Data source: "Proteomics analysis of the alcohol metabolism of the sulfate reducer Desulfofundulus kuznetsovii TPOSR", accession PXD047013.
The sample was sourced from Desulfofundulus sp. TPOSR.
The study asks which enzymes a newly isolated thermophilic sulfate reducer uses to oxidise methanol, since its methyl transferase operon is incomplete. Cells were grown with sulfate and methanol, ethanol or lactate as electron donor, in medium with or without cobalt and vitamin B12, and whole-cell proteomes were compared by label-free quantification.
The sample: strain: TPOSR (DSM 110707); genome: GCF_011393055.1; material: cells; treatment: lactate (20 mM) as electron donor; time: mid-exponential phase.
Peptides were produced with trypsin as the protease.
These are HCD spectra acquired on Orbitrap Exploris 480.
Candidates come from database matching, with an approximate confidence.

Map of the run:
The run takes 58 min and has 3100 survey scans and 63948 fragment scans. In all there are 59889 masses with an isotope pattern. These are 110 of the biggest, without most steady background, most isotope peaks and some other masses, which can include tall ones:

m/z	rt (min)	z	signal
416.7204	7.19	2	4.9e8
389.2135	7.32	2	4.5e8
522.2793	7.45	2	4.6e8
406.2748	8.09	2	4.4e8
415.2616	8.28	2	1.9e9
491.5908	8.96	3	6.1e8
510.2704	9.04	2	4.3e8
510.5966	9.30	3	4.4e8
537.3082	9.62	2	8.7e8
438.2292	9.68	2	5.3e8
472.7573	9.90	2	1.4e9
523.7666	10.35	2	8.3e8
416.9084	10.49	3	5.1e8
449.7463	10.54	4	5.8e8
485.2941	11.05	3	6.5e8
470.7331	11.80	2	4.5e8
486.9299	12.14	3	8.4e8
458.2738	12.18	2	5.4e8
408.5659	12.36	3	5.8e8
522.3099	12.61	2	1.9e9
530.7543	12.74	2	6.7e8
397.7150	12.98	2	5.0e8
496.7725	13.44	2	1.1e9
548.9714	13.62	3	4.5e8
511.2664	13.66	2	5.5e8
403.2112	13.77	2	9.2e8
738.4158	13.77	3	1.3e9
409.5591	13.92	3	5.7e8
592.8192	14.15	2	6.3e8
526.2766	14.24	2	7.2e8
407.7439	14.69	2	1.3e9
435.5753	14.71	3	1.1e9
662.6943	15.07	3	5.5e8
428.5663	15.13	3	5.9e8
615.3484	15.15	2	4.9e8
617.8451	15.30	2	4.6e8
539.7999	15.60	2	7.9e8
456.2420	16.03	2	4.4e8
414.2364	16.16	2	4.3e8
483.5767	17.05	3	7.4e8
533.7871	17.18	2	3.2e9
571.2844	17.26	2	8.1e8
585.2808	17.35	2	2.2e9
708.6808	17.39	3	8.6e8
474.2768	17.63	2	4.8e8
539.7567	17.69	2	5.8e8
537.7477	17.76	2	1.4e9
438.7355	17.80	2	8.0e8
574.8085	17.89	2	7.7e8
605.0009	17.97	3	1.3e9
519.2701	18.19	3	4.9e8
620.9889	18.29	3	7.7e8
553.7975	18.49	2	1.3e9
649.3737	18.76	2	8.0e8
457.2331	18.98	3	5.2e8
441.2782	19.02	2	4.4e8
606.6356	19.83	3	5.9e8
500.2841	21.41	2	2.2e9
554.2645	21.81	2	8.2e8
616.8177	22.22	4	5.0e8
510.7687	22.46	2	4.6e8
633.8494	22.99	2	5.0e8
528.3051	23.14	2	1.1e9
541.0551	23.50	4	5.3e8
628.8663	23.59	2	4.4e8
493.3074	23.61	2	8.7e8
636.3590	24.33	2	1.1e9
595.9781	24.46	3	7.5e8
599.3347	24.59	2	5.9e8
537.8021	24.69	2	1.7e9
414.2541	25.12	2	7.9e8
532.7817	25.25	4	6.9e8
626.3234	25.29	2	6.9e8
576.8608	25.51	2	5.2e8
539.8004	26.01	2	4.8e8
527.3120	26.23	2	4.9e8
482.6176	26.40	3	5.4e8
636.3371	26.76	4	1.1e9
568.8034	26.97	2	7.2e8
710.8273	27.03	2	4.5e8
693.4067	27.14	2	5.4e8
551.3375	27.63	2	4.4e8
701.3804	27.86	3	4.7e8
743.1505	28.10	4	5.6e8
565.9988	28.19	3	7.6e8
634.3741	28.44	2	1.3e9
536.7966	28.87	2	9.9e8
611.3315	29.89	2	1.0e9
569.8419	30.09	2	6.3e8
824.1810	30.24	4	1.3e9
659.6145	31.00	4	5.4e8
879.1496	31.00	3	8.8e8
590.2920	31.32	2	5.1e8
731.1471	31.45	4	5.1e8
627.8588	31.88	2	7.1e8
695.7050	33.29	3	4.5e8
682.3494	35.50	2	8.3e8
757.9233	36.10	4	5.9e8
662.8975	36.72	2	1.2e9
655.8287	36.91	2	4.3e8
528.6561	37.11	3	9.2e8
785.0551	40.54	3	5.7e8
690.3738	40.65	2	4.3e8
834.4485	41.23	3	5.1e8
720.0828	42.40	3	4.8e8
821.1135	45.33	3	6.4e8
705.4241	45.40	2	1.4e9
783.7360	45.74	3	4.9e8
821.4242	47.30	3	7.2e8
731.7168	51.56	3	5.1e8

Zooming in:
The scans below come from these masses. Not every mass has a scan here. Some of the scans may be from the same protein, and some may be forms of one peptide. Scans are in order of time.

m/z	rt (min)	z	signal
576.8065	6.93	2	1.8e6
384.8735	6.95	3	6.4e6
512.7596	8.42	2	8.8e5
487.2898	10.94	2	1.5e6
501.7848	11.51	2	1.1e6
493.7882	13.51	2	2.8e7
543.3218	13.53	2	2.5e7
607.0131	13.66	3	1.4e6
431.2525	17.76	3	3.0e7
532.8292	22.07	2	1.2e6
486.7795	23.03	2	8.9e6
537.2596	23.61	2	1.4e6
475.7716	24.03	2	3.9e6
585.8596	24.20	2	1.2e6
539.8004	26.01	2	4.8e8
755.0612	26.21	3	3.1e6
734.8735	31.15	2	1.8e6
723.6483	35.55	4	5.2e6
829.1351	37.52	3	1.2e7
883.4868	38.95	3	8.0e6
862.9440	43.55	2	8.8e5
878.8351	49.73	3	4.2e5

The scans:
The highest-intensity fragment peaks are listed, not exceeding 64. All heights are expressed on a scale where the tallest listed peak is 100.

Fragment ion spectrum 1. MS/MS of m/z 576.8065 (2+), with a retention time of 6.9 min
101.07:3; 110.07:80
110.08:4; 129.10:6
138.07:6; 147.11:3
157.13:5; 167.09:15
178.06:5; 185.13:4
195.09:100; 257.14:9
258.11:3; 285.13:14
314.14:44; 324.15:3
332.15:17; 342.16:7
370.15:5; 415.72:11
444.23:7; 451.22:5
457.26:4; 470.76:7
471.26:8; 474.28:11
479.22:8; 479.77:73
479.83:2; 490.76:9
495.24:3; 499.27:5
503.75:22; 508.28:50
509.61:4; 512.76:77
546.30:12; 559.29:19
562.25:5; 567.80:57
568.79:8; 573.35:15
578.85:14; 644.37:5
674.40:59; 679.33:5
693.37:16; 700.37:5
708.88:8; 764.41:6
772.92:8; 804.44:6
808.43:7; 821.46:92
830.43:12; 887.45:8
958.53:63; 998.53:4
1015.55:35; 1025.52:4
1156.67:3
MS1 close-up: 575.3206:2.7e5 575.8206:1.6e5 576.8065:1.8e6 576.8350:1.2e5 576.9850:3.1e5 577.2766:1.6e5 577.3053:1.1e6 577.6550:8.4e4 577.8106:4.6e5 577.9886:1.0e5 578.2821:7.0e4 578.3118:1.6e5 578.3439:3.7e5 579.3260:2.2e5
Best candidate: HGHFTVNGRK
Conf.: secure, 99%
Peak assignments:
110.07 imm(H)
129.10 y1-H2O
147.11 y1
167.09 a2
195.09 b2
257.14 int HF-CO
285.13 int HF
314.14 b3-H2O
332.15 b3
342.16 int GHF
451.22 a4
457.26 y4-NH3
470.76 y8-H2O^2+
471.26 y8-NH3^2+
474.28 y4
479.22 b4
479.77 y8^2+
495.24 b9-NH3^2+
499.27 y9-H2O^2+
503.75 b9^2+
508.28 y9^2+
562.25 b5-H2O
567.80 prec-H2O^2+
573.35 y5
674.40 y6
679.33 b6
804.44 y7-NH3
821.46 y7
958.53 y8
998.53 y9-NH3
1015.55 y9

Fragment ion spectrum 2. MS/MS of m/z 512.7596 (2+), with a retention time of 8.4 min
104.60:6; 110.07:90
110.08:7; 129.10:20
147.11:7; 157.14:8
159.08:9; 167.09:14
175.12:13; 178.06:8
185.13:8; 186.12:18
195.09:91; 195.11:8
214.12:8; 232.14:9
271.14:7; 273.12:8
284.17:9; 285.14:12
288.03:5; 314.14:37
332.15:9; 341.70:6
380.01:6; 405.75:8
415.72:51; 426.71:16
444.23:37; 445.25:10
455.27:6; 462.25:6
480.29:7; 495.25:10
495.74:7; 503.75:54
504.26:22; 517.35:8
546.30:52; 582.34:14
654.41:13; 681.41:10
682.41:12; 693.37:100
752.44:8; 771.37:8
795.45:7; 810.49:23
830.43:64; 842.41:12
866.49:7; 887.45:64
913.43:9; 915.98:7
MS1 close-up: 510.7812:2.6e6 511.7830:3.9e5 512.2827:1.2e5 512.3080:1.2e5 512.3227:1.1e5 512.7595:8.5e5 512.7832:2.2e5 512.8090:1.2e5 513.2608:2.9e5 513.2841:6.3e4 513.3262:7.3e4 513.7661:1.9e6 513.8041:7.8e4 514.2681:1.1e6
Compared with scan 1, this peptide measures about 128.09 Da lighter. The peaks in common include scan 1's b2 and b3. Moved by the same mass, divided by the ion's charge: scan 1's y5 to 445.25 (y4 here), y6 to 546.30 (y5 here), y7 to 693.37 (y6 here), y8 to 830.43 (y7 here), y8^2+ to 415.72 (y7^2+ here).
Best candidate: HGHFTVNGR
Conf.: secure, 99%
Peak assignments:
110.07 imm(H)
167.09 a2
175.12 y1
186.12 int VN-CO
195.09 b2
214.12 int VN
232.14 y2
271.14 int VNG
285.14 int HF
314.14 b3-H2O
332.15 b3
415.72 y7^2+
444.23 y8^2+
445.25 y4
503.75 prec-H2O^2+
546.30 y5
693.37 y6
830.43 y7
887.45 y8

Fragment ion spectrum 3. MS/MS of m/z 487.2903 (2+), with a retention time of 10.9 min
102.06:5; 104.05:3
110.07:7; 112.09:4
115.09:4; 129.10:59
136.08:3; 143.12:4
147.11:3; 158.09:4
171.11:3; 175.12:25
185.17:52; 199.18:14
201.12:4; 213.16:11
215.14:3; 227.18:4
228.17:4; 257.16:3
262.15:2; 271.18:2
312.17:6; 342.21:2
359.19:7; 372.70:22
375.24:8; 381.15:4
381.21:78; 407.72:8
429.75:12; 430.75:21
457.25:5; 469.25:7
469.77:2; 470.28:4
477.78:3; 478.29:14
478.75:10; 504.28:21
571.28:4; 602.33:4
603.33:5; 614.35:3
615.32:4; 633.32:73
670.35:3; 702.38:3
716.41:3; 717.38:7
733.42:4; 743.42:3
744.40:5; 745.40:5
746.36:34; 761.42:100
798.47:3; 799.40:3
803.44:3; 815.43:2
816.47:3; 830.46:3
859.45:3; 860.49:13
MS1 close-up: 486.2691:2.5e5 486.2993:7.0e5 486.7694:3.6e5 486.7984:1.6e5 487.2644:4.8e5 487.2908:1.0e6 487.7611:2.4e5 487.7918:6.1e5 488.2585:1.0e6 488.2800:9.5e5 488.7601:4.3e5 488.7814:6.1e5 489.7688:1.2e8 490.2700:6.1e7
Best candidate: LVKEELSR
Conf.: secure, 99%
Peak assignments:
102.06 imm(E)
112.09 imm(R-NH3)
158.09 y1-NH3
175.12 y1
185.17 a2
201.12 int LS
213.16 b2
228.17 int VK
262.15 y2
372.70 y6-NH3^2+
375.24 y3
381.21 y6^2+
430.75 y7^2+
478.29 prec-H2O^2+
504.28 y4
615.32 y5-H2O
633.32 y5
744.40 y6-NH3
761.42 y6
860.49 y7

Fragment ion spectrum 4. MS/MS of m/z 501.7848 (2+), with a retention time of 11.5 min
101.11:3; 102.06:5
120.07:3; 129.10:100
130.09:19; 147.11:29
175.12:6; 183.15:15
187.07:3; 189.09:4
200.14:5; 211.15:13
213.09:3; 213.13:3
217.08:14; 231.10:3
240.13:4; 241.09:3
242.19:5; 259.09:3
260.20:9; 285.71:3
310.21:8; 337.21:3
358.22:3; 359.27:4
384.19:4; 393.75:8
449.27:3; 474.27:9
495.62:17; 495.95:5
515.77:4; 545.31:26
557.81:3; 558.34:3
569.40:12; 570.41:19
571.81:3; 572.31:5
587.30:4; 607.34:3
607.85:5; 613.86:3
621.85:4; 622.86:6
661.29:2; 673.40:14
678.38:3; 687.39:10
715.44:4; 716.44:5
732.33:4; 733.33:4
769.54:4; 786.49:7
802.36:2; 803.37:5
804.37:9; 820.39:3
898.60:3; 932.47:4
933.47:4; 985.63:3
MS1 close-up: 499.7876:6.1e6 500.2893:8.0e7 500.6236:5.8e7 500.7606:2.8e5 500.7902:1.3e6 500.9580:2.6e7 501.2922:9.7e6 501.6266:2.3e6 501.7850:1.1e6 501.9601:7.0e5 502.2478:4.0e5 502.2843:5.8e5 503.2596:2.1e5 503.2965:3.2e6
Best candidate: SELKAGLER
Conf.: secure, 98%
Peak assignments:
101.11 imm(K)
102.06 imm(E)
175.12 y1
189.09 a2
217.08 b2
337.21 y6^2+
393.75 y7^2+
449.27 y8-H2O^2+
474.27 y4
545.31 y5
673.40 y6
786.49 y7

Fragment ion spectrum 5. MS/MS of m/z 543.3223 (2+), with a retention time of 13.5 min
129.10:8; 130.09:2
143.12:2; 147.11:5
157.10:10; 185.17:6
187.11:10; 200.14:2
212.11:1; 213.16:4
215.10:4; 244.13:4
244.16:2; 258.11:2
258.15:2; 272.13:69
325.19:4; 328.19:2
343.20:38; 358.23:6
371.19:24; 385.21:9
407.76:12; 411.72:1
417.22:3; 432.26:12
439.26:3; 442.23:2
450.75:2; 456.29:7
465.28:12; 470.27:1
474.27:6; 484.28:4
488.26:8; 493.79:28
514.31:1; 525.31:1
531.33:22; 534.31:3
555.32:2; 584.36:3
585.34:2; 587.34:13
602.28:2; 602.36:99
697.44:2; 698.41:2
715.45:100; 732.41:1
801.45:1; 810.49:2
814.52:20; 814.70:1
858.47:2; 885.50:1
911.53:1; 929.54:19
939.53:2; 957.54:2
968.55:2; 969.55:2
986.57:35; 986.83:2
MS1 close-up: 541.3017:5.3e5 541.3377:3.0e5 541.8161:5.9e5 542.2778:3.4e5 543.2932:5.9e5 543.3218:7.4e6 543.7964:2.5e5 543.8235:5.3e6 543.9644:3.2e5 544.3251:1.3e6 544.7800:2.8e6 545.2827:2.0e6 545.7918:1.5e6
Best candidate: VGDVIAVREK
Conf.: secure, 99%
Peak assignments:
129.10 a2
130.09 y1-NH3
147.11 y1
157.10 b2
185.17 int VI-CO
187.11 int DV-CO
213.16 int VI
215.10 int DV
244.13 a3
258.15 y2-H2O
272.13 b3
343.20 a4
358.23 y6^2+
371.19 b4
385.21 int GDVI
407.76 y7^2+
432.26 y3
465.28 y8^2+
470.27 b9^2+
484.28 b5
493.79 y9^2+
531.33 y4
534.31 prec-H2O^2+
555.32 b6
584.36 y5-H2O
585.34 y5-NH3
602.36 y5
697.44 y6-H2O
715.45 y6
810.49 b8
814.52 y7
911.53 y8-H2O
929.54 y8
939.53 b9
968.55 y9-H2O
969.55 y9-H2O M+1
986.57 y9

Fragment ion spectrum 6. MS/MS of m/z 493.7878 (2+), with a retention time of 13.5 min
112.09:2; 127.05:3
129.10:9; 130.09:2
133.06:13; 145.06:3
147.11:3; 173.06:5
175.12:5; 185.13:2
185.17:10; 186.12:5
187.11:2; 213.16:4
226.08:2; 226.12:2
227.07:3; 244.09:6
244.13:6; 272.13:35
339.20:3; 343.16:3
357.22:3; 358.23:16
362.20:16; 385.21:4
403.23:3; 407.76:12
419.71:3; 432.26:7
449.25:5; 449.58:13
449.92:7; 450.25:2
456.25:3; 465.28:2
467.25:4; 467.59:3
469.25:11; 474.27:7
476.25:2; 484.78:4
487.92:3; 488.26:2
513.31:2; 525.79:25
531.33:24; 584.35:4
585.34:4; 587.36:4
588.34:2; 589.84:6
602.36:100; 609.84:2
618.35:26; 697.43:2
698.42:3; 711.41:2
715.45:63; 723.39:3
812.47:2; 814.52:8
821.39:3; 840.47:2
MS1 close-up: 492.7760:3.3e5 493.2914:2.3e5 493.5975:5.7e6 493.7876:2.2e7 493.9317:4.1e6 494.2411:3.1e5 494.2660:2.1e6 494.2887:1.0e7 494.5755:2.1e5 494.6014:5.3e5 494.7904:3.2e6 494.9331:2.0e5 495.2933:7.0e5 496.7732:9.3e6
Against scan 5, the neutral mass is about 99.07 Da lighter. The two peak together, so the shorter may have broken off the longer in the ion source. Recurring here: that scan's y3, y4, y5, y6, y6^2+, y7, y7^2+ and y8^2+. Moved by the same mass: scan 5's b3 to 173.06 (b2 here), b4 to 272.13 (b3 here), b5 to 385.21 (b4 here), b6 to 456.25 (b5 here), b8 to 711.41 (b7 here).
Best candidate: GDVIAVREK
Conf.: secure, 99%
Peak assignments:
112.09 imm(R-NH3)
129.10 y1-H2O
130.09 y1-NH3
145.06 a2
147.11 y1
173.06 b2
185.13 int IA
185.17 int VI-CO
213.16 int VI
244.13 a3
272.13 b3
357.22 a4
358.23 y6^2+
385.21 b4
407.76 y7^2+
432.26 y3
456.25 b5
465.28 y8^2+
484.78 prec-H2O^2+
513.31 y4-H2O
531.33 y4
584.35 y5-H2O
585.34 y5-NH3
602.36 y5
697.43 y6-H2O
698.42 y6-NH3
711.41 b7
715.45 y6
812.47 a8
814.52 y7
840.47 b8

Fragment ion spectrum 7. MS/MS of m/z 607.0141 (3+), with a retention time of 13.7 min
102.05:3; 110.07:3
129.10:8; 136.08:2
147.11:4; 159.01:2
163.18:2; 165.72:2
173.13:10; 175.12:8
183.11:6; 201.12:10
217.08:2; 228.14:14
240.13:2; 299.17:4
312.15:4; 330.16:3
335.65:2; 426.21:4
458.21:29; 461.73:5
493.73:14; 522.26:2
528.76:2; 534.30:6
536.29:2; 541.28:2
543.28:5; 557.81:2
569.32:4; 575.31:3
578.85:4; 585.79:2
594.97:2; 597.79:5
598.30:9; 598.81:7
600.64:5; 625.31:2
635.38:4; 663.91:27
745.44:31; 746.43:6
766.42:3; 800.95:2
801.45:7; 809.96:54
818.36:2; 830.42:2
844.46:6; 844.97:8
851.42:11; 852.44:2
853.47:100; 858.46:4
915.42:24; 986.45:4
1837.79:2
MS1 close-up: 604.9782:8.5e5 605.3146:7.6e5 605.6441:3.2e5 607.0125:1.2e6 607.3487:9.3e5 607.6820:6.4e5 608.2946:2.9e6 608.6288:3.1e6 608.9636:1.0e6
Best candidate: ISEYGLQLREKQKAR
Conf.: secure, 99%
Peak assignments:
102.05 imm(E)
136.08 imm(Y)
173.13 a2
175.12 y1
183.11 b2-H2O
201.12 b2
217.08 int SE
299.17 int GLQ
312.15 b3-H2O
330.16 b3
569.32 y14^3+
578.85 y9^2+
663.91 y11^2+
745.44 y12^2+
800.95 y13-H2O^2+
801.45 y13-NH3^2+
809.96 y13^2+
844.46 y14-H2O^2+
844.97 y14-NH3^2+
853.47 y14^2+

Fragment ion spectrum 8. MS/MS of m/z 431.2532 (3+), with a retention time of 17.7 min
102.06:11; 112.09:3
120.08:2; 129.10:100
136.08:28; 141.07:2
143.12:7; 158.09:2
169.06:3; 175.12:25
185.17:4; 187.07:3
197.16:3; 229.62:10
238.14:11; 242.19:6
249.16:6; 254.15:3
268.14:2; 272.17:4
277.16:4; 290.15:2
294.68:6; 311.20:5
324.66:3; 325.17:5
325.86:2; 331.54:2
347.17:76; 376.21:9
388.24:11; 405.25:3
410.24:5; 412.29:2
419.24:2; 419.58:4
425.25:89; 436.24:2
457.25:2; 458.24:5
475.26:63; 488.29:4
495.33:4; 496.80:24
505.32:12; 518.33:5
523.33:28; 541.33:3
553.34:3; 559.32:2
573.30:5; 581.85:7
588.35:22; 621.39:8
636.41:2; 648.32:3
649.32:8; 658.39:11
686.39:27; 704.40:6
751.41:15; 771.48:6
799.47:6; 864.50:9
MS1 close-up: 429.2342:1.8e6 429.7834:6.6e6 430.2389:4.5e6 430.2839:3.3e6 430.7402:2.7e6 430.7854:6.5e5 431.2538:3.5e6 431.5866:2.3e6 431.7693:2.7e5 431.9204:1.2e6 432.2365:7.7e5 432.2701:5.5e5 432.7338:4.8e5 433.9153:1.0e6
Best candidate: EGVK(me)LYLKGDR
Conf.: uncertain, 40%
Other contenders: none of these [uncertain, 60%]
Peak assignments:
102.06 a1
112.09 imm(R-NH3)
136.08 imm(Y)
158.09 y1-NH3
169.06 b2-H2O
175.12 y1
187.07 b2
229.62 y4-NH3^2+
238.14 y4^2+
242.19 int VK(me)
249.16 int LY-CO
277.16 int LY
290.15 y2
294.68 y5^2+
347.17 y3
376.21 y6^2+
388.24 y10^3+
405.25 int YLK
410.24 b4-H2O
412.29 int GVK(me)L
425.25 prec-H2O^3+
457.25 y4-H2O
458.24 y4-NH3
475.26 y4
518.33 int VK(me)LY
523.33 b5-H2O
541.33 b5
553.34 y9^2+
559.32 b10^2+
581.85 y10^2+
588.35 y5
686.39 b6-H2O
704.40 b6
751.41 y6
799.47 b7-H2O
864.50 y7

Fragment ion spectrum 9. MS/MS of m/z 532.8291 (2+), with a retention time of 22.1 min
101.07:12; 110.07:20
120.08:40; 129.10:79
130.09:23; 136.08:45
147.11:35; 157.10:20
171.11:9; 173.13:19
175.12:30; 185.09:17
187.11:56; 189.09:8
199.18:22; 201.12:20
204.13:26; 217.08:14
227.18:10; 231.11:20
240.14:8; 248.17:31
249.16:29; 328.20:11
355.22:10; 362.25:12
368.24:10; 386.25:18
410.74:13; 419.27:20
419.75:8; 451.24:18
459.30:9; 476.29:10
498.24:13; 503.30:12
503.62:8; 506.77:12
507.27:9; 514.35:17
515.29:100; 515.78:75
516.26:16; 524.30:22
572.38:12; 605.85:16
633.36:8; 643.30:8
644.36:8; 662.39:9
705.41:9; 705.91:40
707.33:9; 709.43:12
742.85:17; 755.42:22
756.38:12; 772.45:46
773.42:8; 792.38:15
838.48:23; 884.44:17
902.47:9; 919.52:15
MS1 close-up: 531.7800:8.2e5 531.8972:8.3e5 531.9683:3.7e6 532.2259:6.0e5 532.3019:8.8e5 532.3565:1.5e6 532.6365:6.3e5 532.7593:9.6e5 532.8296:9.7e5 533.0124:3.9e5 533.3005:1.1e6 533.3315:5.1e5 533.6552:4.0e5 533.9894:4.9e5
Best candidate: LLEHILAAGK
Conf.: secure, 99%
Peak assignments:
110.07 imm(H)
129.10 y1-H2O
130.09 y1-NH3
147.11 y1
187.11 y2-NH3
199.18 a2
204.13 y2
227.18 b2
328.20 y4-H2O
355.22 y7^2+
410.74 y8-H2O^2+
419.75 y8^2+
459.30 y5
476.29 y9^2+
572.38 y6
709.43 y7
838.48 y8

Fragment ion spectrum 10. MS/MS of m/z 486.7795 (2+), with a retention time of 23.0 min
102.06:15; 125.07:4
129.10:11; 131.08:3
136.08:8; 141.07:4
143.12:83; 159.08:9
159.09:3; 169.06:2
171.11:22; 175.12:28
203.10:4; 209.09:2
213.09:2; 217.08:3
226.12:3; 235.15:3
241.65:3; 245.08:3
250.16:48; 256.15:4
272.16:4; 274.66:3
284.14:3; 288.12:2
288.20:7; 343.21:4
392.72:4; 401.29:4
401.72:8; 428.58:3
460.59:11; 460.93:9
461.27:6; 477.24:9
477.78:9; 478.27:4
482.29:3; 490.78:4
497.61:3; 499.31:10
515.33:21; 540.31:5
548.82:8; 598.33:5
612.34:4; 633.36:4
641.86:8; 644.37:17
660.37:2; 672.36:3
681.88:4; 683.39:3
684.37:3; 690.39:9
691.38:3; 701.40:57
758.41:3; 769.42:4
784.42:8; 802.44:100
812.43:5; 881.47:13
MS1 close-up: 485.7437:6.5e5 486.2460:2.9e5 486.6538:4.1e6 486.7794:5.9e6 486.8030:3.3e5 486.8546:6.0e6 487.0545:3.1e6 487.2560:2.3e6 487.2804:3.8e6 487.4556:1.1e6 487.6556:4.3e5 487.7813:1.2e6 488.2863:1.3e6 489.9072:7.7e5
Best candidate: GITGENLLR
Conf.: secure, 99%
Peak assignments:
102.06 imm(E)
131.08 int TG-CO
141.07 int TG-H2O
143.12 a2
159.08 int TG
171.11 b2
175.12 y1
272.16 b3
288.12 int TGE
288.20 y2
392.72 y7-H2O^2+
401.29 y3
401.72 y7^2+
477.78 prec-H2O^2+
515.33 y4
644.37 y5
683.39 y6-H2O
684.37 y6-NH3
701.40 y6
802.44 y7

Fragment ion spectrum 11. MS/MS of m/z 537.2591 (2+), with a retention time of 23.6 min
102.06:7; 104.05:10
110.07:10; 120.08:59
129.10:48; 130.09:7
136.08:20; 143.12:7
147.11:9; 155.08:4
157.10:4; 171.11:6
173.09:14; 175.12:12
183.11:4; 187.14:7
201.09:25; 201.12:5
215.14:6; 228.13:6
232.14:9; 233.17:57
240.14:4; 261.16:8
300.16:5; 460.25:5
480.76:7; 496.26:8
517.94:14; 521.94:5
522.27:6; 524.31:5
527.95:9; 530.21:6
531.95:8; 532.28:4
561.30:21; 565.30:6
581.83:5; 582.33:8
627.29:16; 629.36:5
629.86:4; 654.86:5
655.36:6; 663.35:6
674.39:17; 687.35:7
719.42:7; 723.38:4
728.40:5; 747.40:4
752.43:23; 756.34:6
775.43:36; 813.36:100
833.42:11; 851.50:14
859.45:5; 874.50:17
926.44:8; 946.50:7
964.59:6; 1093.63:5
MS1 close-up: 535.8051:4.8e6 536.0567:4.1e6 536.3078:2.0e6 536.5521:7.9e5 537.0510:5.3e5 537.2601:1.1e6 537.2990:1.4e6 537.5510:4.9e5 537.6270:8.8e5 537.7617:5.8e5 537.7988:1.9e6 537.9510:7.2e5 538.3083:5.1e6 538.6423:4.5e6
Best candidate: FIGEMSYAR
Conf.: secure, 99%
Peak assignments:
102.06 imm(E)
104.05 imm(M)
120.08 imm(F)
136.08 imm(Y)
175.12 y1
233.17 a2
261.16 b2
496.26 y4
627.29 y5
756.34 y6
813.36 y7
926.44 y8
Apparently also in the isolation window: AEVTLTIDGR (2+, m/z 537.80): b2 201.09, y2 232.14, b3 300.16, y4 460.25, y5 561.30, y6 674.39, y7 775.43, y8 874.50

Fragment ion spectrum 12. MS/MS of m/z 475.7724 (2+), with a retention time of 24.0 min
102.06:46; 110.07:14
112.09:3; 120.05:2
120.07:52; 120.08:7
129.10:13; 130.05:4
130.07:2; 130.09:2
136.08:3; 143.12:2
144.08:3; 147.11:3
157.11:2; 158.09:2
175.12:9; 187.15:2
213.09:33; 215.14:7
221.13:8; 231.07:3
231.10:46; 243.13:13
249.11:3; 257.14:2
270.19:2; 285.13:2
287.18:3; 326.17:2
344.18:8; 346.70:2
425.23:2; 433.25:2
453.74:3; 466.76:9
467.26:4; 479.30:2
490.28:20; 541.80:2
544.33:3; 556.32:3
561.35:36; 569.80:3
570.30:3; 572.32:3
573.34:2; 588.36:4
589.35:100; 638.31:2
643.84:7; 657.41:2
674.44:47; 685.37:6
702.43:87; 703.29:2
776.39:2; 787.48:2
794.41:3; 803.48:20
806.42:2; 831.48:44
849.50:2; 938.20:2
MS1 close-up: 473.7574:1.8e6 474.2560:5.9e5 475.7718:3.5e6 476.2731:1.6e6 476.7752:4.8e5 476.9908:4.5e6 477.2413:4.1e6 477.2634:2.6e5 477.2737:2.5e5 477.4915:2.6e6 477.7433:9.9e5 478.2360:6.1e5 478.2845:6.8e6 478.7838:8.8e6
Best candidate: RIYGVLET
Conf.: secure, 99%
Peak assignments:
102.06 y1-H2O
112.09 imm(R-NH3)
120.07 y1
136.08 imm(Y)
215.14 int LE-CO
231.10 y2-H2O
243.13 int LE
249.11 y2
270.19 b2
344.18 y3-H2O
433.25 b3
466.76 prec-H2O^2+
467.26 prec-NH3^2+
490.28 b4
561.35 a5
572.32 b5-NH3
589.35 b5
674.44 a6
702.43 b6
803.48 a7
831.48 b7

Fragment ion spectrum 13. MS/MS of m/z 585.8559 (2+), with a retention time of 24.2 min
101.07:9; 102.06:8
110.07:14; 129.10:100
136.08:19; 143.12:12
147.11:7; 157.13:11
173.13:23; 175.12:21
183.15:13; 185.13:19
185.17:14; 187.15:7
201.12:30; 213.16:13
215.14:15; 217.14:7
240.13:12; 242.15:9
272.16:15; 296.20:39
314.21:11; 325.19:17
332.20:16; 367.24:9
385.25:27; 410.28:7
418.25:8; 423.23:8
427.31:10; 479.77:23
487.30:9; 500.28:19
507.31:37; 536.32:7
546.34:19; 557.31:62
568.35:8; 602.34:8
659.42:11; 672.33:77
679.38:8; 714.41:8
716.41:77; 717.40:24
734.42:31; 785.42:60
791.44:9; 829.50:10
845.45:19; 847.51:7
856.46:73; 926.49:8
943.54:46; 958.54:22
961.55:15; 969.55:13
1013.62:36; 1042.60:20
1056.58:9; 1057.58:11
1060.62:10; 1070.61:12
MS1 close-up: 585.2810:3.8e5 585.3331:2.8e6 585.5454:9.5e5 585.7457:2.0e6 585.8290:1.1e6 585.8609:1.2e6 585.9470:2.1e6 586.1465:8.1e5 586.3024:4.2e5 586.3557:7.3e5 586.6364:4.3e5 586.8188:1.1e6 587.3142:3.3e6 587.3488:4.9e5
Best candidate: no reliable match

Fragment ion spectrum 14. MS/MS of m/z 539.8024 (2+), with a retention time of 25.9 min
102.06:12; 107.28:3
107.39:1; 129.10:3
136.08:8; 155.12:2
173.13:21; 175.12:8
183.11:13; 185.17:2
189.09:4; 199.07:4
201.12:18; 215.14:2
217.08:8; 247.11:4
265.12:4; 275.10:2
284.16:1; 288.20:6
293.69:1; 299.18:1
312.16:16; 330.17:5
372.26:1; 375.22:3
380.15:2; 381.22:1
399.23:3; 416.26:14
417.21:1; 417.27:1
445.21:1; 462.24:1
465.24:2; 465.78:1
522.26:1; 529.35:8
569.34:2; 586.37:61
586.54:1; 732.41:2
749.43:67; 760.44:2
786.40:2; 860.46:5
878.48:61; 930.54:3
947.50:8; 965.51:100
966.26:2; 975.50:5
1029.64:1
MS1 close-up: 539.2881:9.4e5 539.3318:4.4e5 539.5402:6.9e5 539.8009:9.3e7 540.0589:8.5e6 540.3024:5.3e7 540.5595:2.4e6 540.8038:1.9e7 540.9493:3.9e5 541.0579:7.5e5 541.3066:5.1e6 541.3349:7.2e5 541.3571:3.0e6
Relative to scan 7, this peptide measures about 740.43 Da lighter. Recurring here: scan 7's b2, b3 and y1. Shifted by that mass, divided by the ion's charge: scan 7's y11^2+ to 293.69 (y5^2+ here), y12^2+ to 375.22 (y6^2+ here).
Best candidate: ISEYGLQLR
Conf.: secure, 99%
Peak assignments:
102.06 imm(E)
136.08 imm(Y)
173.13 a2
175.12 y1
183.11 b2-H2O
189.09 int SE-CO
199.07 int SE-H2O
201.12 b2
217.08 int SE
288.20 y2
293.69 y5^2+
299.18 int GLQ
312.16 b3-H2O
330.17 b3
375.22 y6^2+
380.15 int SEY
399.23 y3-NH3
416.26 y3
462.24 int YGLQ
529.35 y4
569.34 y5-NH3
586.37 y5
732.41 y6-NH3
749.43 y6
860.46 y7-H2O
878.48 y7
947.50 y8-H2O
965.51 y8

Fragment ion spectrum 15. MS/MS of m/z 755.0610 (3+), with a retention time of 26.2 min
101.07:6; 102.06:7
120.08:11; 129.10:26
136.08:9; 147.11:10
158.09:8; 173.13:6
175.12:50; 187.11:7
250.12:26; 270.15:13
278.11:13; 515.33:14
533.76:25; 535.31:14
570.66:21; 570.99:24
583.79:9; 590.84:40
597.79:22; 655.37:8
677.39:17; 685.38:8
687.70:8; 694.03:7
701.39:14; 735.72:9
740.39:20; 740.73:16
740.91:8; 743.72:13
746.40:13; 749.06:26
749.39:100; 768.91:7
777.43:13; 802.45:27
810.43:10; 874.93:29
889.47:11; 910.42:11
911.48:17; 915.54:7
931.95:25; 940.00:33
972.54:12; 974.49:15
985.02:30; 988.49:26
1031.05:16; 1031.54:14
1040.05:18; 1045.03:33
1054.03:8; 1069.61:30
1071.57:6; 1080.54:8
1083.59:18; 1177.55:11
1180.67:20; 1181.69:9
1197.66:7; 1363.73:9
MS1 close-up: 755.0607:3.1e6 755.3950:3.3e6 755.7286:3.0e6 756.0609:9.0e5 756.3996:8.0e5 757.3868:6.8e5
Relative to scan 10, the neutral mass is about 1290.62 Da heavier. Shared peaks include scan 10's y1, y4, y6 and y7.
Best candidate: NYFERAERQPGITGENLLR
Conf.: secure, 99%
Peak assignments:
101.07 imm(Q)
102.06 imm(E)
120.08 imm(F)
136.08 imm(Y)
158.09 y1-NH3
175.12 y1
250.12 a2
278.11 b2
515.33 y4
533.76 b8^2+
535.31 y10^2+
597.79 b9^2+
677.39 y12^2+
701.39 y6
749.06 prec-H2O^3+
749.39 prec-NH3^3+
768.91 y14-NH3^2+
777.43 y14^2+
802.45 y7
874.93 b15^2+
910.42 b7
911.48 y16-NH3^2+
931.95 b16^2+
972.54 y9
985.02 y17-NH3^2+
988.49 b17^2+
1045.03 b18^2+
1069.61 y10
1177.55 b9-NH3
1197.66 y11

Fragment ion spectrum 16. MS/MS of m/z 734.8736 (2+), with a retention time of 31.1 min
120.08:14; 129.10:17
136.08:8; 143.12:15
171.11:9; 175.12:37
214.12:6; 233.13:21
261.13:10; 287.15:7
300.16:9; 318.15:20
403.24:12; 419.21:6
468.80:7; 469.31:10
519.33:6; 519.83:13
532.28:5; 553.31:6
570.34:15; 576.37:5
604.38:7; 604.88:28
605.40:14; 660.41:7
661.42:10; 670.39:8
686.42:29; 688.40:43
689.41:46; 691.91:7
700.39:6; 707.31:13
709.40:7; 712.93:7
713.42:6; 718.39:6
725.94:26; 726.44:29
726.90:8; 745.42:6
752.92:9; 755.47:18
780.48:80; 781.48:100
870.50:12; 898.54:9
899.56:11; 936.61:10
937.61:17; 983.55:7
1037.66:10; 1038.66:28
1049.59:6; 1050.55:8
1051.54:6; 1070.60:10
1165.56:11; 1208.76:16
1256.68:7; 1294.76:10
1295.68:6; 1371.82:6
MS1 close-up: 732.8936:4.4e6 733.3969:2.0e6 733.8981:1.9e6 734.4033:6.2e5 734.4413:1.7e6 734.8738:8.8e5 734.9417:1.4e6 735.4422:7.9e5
Best candidate: FRDFGQLFGPER
Conf.: probable, 90%
Peak assignments:
120.08 imm(F)
175.12 y1
287.15 b2-NH3
419.21 b3
700.39 y6-H2O
718.39 y6
1050.55 y9
1165.56 b10

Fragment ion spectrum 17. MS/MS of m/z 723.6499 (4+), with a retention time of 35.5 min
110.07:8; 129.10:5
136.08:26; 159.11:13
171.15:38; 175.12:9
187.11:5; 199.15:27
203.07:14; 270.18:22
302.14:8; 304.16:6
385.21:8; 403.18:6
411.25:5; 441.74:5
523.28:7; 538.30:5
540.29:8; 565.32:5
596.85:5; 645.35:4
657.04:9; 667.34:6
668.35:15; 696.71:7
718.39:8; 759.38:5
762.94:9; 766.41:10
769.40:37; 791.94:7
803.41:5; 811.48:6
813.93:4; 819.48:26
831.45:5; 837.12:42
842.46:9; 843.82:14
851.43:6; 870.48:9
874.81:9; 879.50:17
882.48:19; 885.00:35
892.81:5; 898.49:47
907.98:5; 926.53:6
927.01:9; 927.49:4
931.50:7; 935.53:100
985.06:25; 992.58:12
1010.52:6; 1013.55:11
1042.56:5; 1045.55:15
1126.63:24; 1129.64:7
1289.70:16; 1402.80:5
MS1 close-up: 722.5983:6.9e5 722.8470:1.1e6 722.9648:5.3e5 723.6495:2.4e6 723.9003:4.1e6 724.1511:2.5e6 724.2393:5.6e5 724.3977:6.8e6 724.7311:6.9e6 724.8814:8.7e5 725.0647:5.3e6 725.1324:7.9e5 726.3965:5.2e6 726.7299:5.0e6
Best candidate: VVALPTRDQIDTPVQEHLIVELYS(fo)K
Conf.: outside chance, 35%
Other contenders: none of these [favoured, 65%]
Peak assignments:
110.07 imm(H)
129.10 y1-H2O
136.08 imm(Y)
171.15 a2
199.15 b2
270.18 b3
538.30 y4
565.32 y9^2+
667.34 y5
766.41 y6
791.94 y13^2+
837.12 y21^3+
842.46 y14^2+
874.81 y22^3+
879.50 y7
898.49 y23^3+
931.50 y24^3+
992.58 y8
1129.64 y9

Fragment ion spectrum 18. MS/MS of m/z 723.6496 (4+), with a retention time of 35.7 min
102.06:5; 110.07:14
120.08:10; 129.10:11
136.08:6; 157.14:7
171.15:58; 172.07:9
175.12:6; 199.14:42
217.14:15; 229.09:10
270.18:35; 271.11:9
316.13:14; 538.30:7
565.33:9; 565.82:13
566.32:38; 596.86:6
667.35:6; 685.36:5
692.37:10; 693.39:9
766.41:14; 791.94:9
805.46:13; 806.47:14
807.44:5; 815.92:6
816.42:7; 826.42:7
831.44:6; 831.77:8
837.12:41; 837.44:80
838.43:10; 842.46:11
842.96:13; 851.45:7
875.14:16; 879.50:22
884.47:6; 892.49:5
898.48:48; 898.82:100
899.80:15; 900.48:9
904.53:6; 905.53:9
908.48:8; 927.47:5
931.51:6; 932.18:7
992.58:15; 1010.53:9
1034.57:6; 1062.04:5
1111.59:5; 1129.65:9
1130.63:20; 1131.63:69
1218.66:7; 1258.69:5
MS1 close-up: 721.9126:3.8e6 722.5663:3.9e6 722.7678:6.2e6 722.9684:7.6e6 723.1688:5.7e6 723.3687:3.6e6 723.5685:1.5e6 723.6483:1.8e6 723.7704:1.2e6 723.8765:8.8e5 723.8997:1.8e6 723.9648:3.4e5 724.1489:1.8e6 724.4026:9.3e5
Best candidate: VVALPTRDQIDTPVQEHLIVELYS(fo)K
Conf.: uncertain, 40%
Other contenders: none of these [uncertain, 60%]
Peak assignments:
102.06 imm(E)
110.07 imm(H)
129.10 y1-H2O
136.08 imm(Y)
171.15 a2
199.14 b2
270.18 b3
538.30 y4
565.33 y9^2+
667.35 y5
685.36 y11-NH3^2+
766.41 y6
791.94 y13^2+
837.12 y21^3+
842.46 y14^2+
842.96 y14^2+ M+1
879.50 y7
898.48 y23^3+
898.82 y23^3+ M+1
931.51 y24^3+
992.58 y8
1129.65 y9
1258.69 y10

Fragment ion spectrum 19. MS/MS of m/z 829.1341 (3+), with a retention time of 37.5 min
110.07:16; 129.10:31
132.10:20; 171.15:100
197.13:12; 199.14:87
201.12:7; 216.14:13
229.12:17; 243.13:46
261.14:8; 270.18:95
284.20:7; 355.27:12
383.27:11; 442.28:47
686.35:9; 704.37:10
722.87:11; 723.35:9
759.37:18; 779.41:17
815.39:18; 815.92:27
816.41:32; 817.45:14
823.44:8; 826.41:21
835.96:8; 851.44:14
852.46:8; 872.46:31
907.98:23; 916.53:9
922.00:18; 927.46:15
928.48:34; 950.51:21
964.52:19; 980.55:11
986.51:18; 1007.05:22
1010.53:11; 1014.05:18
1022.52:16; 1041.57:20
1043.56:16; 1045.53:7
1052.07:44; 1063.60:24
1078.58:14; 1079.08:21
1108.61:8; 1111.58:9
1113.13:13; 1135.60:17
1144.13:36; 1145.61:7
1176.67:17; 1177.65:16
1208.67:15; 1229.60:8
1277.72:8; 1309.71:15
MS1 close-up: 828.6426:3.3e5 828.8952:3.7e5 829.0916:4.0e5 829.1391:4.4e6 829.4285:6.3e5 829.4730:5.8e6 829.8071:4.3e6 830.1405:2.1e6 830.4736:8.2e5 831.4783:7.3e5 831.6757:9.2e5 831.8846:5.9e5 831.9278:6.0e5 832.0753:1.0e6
Best candidate: VVALPTRDQIDTPVQEHLIVEL
Conf.: secure, 99%
Peak assignments:
110.07 imm(H)
132.10 y1
171.15 a2
197.13 int PV
199.14 b2
201.12 int ID-CO
229.12 int ID
243.13 y2-H2O
261.14 y2
270.18 b3
284.20 int VAL
355.27 a4
383.27 b4
704.37 int PVQEHL
817.45 b15^2+
950.51 b17^2+
980.55 b9
1007.05 b18^2+
1043.56 y18-NH3^2+
1052.07 y18^2+
1063.60 b19^2+
1108.61 y19^2+
1113.13 b20^2+
1135.60 y20-NH3^2+
1144.13 y20^2+
1176.67 y10
1177.65 b21^2+
1208.67 b11
1277.72 y11
1309.71 b12

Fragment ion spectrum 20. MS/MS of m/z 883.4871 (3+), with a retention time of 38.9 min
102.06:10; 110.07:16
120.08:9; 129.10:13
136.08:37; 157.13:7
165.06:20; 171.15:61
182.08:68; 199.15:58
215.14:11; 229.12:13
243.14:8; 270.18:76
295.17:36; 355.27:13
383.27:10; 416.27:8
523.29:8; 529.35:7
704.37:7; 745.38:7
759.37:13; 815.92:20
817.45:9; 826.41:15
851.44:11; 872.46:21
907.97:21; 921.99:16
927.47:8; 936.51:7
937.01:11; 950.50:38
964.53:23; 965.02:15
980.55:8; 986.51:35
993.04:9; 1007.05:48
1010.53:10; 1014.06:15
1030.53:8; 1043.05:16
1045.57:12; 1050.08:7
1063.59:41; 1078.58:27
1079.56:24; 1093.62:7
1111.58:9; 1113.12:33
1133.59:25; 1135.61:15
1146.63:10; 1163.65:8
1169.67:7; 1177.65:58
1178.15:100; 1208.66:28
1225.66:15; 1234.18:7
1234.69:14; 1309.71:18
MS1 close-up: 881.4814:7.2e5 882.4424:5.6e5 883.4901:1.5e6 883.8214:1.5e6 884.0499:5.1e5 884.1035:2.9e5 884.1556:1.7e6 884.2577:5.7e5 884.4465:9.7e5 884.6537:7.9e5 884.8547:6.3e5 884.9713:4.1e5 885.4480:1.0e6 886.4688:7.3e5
Against scan 19, the neutral mass is about 163.06 Da heavier. Recurring here: scan 19's b11, b12, b15^2+, b17^2+, b18^2+, b19^2+, b20^2+ and b21^2+. Shifted by that mass, divided by the ion's charge: scan 19's y1 to 295.17 (y2 here), y18^2+ to 1133.59 (y19^2+ here), y20^2+ to 1225.66 (y21^2+ here).
Best candidate: VVALPTRDQIDTPVQEHLIVELY
Conf.: secure, 99%
Peak assignments:
102.06 imm(E)
110.07 imm(H)
136.08 imm(Y)
171.15 a2
182.08 y1
199.15 b2
215.14 int EL-CO
229.12 int ID
243.14 int EL
270.18 b3
295.17 y2
355.27 a4
383.27 b4
817.45 b15^2+
950.50 b17^2+
980.55 b9
1007.05 b18^2+
1063.59 b19^2+
1113.12 b20^2+
1133.59 y19^2+
1177.65 b21^2+
1178.15 b21^2+ M+1
1208.66 b11
1225.66 y21^2+
1234.18 b22^2+
1234.69 b22^2+ M+1
1309.71 b12

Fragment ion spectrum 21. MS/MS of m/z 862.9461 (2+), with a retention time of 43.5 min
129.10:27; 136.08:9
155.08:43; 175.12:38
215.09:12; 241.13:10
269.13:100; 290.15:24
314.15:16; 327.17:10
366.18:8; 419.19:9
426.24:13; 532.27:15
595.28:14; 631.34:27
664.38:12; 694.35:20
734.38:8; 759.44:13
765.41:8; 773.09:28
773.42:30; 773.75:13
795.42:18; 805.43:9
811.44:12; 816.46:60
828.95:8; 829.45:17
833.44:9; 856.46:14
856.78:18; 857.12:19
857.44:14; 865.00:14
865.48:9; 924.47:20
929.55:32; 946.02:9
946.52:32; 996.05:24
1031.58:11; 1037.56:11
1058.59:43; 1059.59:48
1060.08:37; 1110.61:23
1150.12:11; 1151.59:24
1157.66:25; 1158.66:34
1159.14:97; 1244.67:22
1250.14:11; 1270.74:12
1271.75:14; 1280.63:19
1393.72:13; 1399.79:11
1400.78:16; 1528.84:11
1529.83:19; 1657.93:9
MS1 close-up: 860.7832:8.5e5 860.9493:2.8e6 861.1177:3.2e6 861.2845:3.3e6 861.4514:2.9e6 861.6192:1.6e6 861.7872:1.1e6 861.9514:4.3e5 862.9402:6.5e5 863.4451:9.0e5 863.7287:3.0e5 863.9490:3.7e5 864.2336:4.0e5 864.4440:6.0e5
Best candidate: MTVLENLEMGAYVVR
Conf.: probable, 90%
Peak assignments:
136.08 imm(Y)
175.12 y1
215.09 b2-H2O
314.15 b3-H2O
664.38 y6
795.42 y7
924.47 y8
1037.56 y9
1151.59 y10
1280.63 y11
1393.72 y12

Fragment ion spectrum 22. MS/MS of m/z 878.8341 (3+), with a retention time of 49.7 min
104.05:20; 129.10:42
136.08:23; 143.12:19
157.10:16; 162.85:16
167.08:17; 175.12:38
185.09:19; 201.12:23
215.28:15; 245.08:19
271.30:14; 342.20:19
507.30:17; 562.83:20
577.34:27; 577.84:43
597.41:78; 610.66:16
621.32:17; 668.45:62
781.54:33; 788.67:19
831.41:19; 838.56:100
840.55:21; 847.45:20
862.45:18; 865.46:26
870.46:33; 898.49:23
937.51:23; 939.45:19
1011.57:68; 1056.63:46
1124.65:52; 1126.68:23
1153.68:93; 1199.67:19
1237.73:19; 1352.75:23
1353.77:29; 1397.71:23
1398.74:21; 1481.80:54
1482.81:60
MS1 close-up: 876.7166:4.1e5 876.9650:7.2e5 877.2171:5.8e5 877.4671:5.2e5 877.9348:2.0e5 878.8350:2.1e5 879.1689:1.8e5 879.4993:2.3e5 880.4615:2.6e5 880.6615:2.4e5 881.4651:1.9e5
Best candidate: ALMSRPELLLLDEPSMGLAPLLVR
Conf.: secure, 99%
Peak assignments:
104.05 imm(M)
157.10 int PS-CO
175.12 y1
185.09 int PS
245.08 int DE
342.20 int LLD
562.83 b10^2+
577.34 y11^2+
597.41 y5
668.45 y6
781.54 y7
838.56 y8
898.49 b8
1011.57 b9
1056.63 y10
1124.65 b10
1153.68 y11
1237.73 b11
1352.75 b12
1353.77 b12 M+1
1481.80 b13
1482.81 b13 M+1

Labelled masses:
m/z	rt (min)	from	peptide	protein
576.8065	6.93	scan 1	HGHFTVNGRK	rpsD
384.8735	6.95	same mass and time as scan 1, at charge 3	HGHFTVNGRK	rpsD
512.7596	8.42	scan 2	HGHFTVNGR	rpsD
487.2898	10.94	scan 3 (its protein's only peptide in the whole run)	LVKEELSR	CRISPR-associated endonuclease/helicase Cas3 (A0A1M6ALW9) (rests on one peptide)
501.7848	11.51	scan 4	SELKAGLER	Amino acid/amide ABC transporter ATP-binding protein 2, HAAT family (TC 3.A.1.4.-) (A0A1M6ADK9)
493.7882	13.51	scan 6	GDVIAVREK	rpsD
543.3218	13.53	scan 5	VGDVIAVREK	rpsD
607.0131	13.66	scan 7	ISEYGLQLREKQKAR	rpsD
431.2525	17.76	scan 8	EGVK(me)LYLKGDR (only a guess)	rpsD, if the peptide is right
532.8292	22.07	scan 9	LLEHILAAGK	DEAD/DEAH box helicase (A0A1M6B103)
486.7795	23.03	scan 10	GITGENLLR	rpsD
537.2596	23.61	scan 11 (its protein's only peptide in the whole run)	FIGEMSYAR	CRISPR-associated exonuclease Cas4 (A0A1M6MF37) (rests on one peptide)
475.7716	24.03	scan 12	RIYGVLET	rpsD
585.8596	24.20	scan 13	not assigned	-
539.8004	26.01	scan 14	ISEYGLQLR	rpsD
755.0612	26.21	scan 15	NYFERAERQPGITGENLLR	rpsD
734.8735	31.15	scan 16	FRDFGQLFGPER	DEAD/DEAH box helicase (A0A1M6B103)
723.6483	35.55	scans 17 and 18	VVALPTRDQIDTPVQEHLIVELYS(fo)K (only a guess)	rpsD, if the peptide is right
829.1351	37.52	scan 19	VVALPTRDQIDTPVQEHLIVEL	rpsD
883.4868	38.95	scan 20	VVALPTRDQIDTPVQEHLIVELY	rpsD
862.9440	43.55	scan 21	MTVLENLEMGAYVVR	Amino acid/amide ABC transporter ATP-binding protein 2, HAAT family (TC 3.A.1.4.-) (A0A1M6ADK9)
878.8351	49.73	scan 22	ALMSRPELLLLDEPSMGLAPLLVR	Amino acid/amide ABC transporter ATP-binding protein 2, HAAT family (TC 3.A.1.4.-) (A0A1M6ADK9)

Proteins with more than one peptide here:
- Scans 1, 2, 5, 6, 7, 10, 12, 14, 15, 19 and 20: 11 peptides of Small ribosomal subunit protein uS4 (rpsD, A0A1M6GAD1, Desulfofundulus thermosubterraneus). These scans cover residues 50-72, 76-94, 122-131, 141-150 and 184-206 of its 208 residues. Scans 8, 17 and 18 may belong here too.
- Scans 4, 21 and 22: 3 peptides of Amino acid/amide ABC transporter ATP-binding protein 2, HAAT family (TC 3.A.1.4.-) (SAMN02745219_00108, A0A1M6ADK9, Desulfofundulus thermosubterraneus). These scans cover residues 93-107, 110-118 and 150-173 of its 236 residues.
- Scans 9 and 16: 2 peptides of DEAD/DEAH box helicase (SAMN02745219_00269, A0A1M6B103, Desulfofundulus thermosubterraneus). These scans cover residues 82-91 and 107-118 of its 274 residues.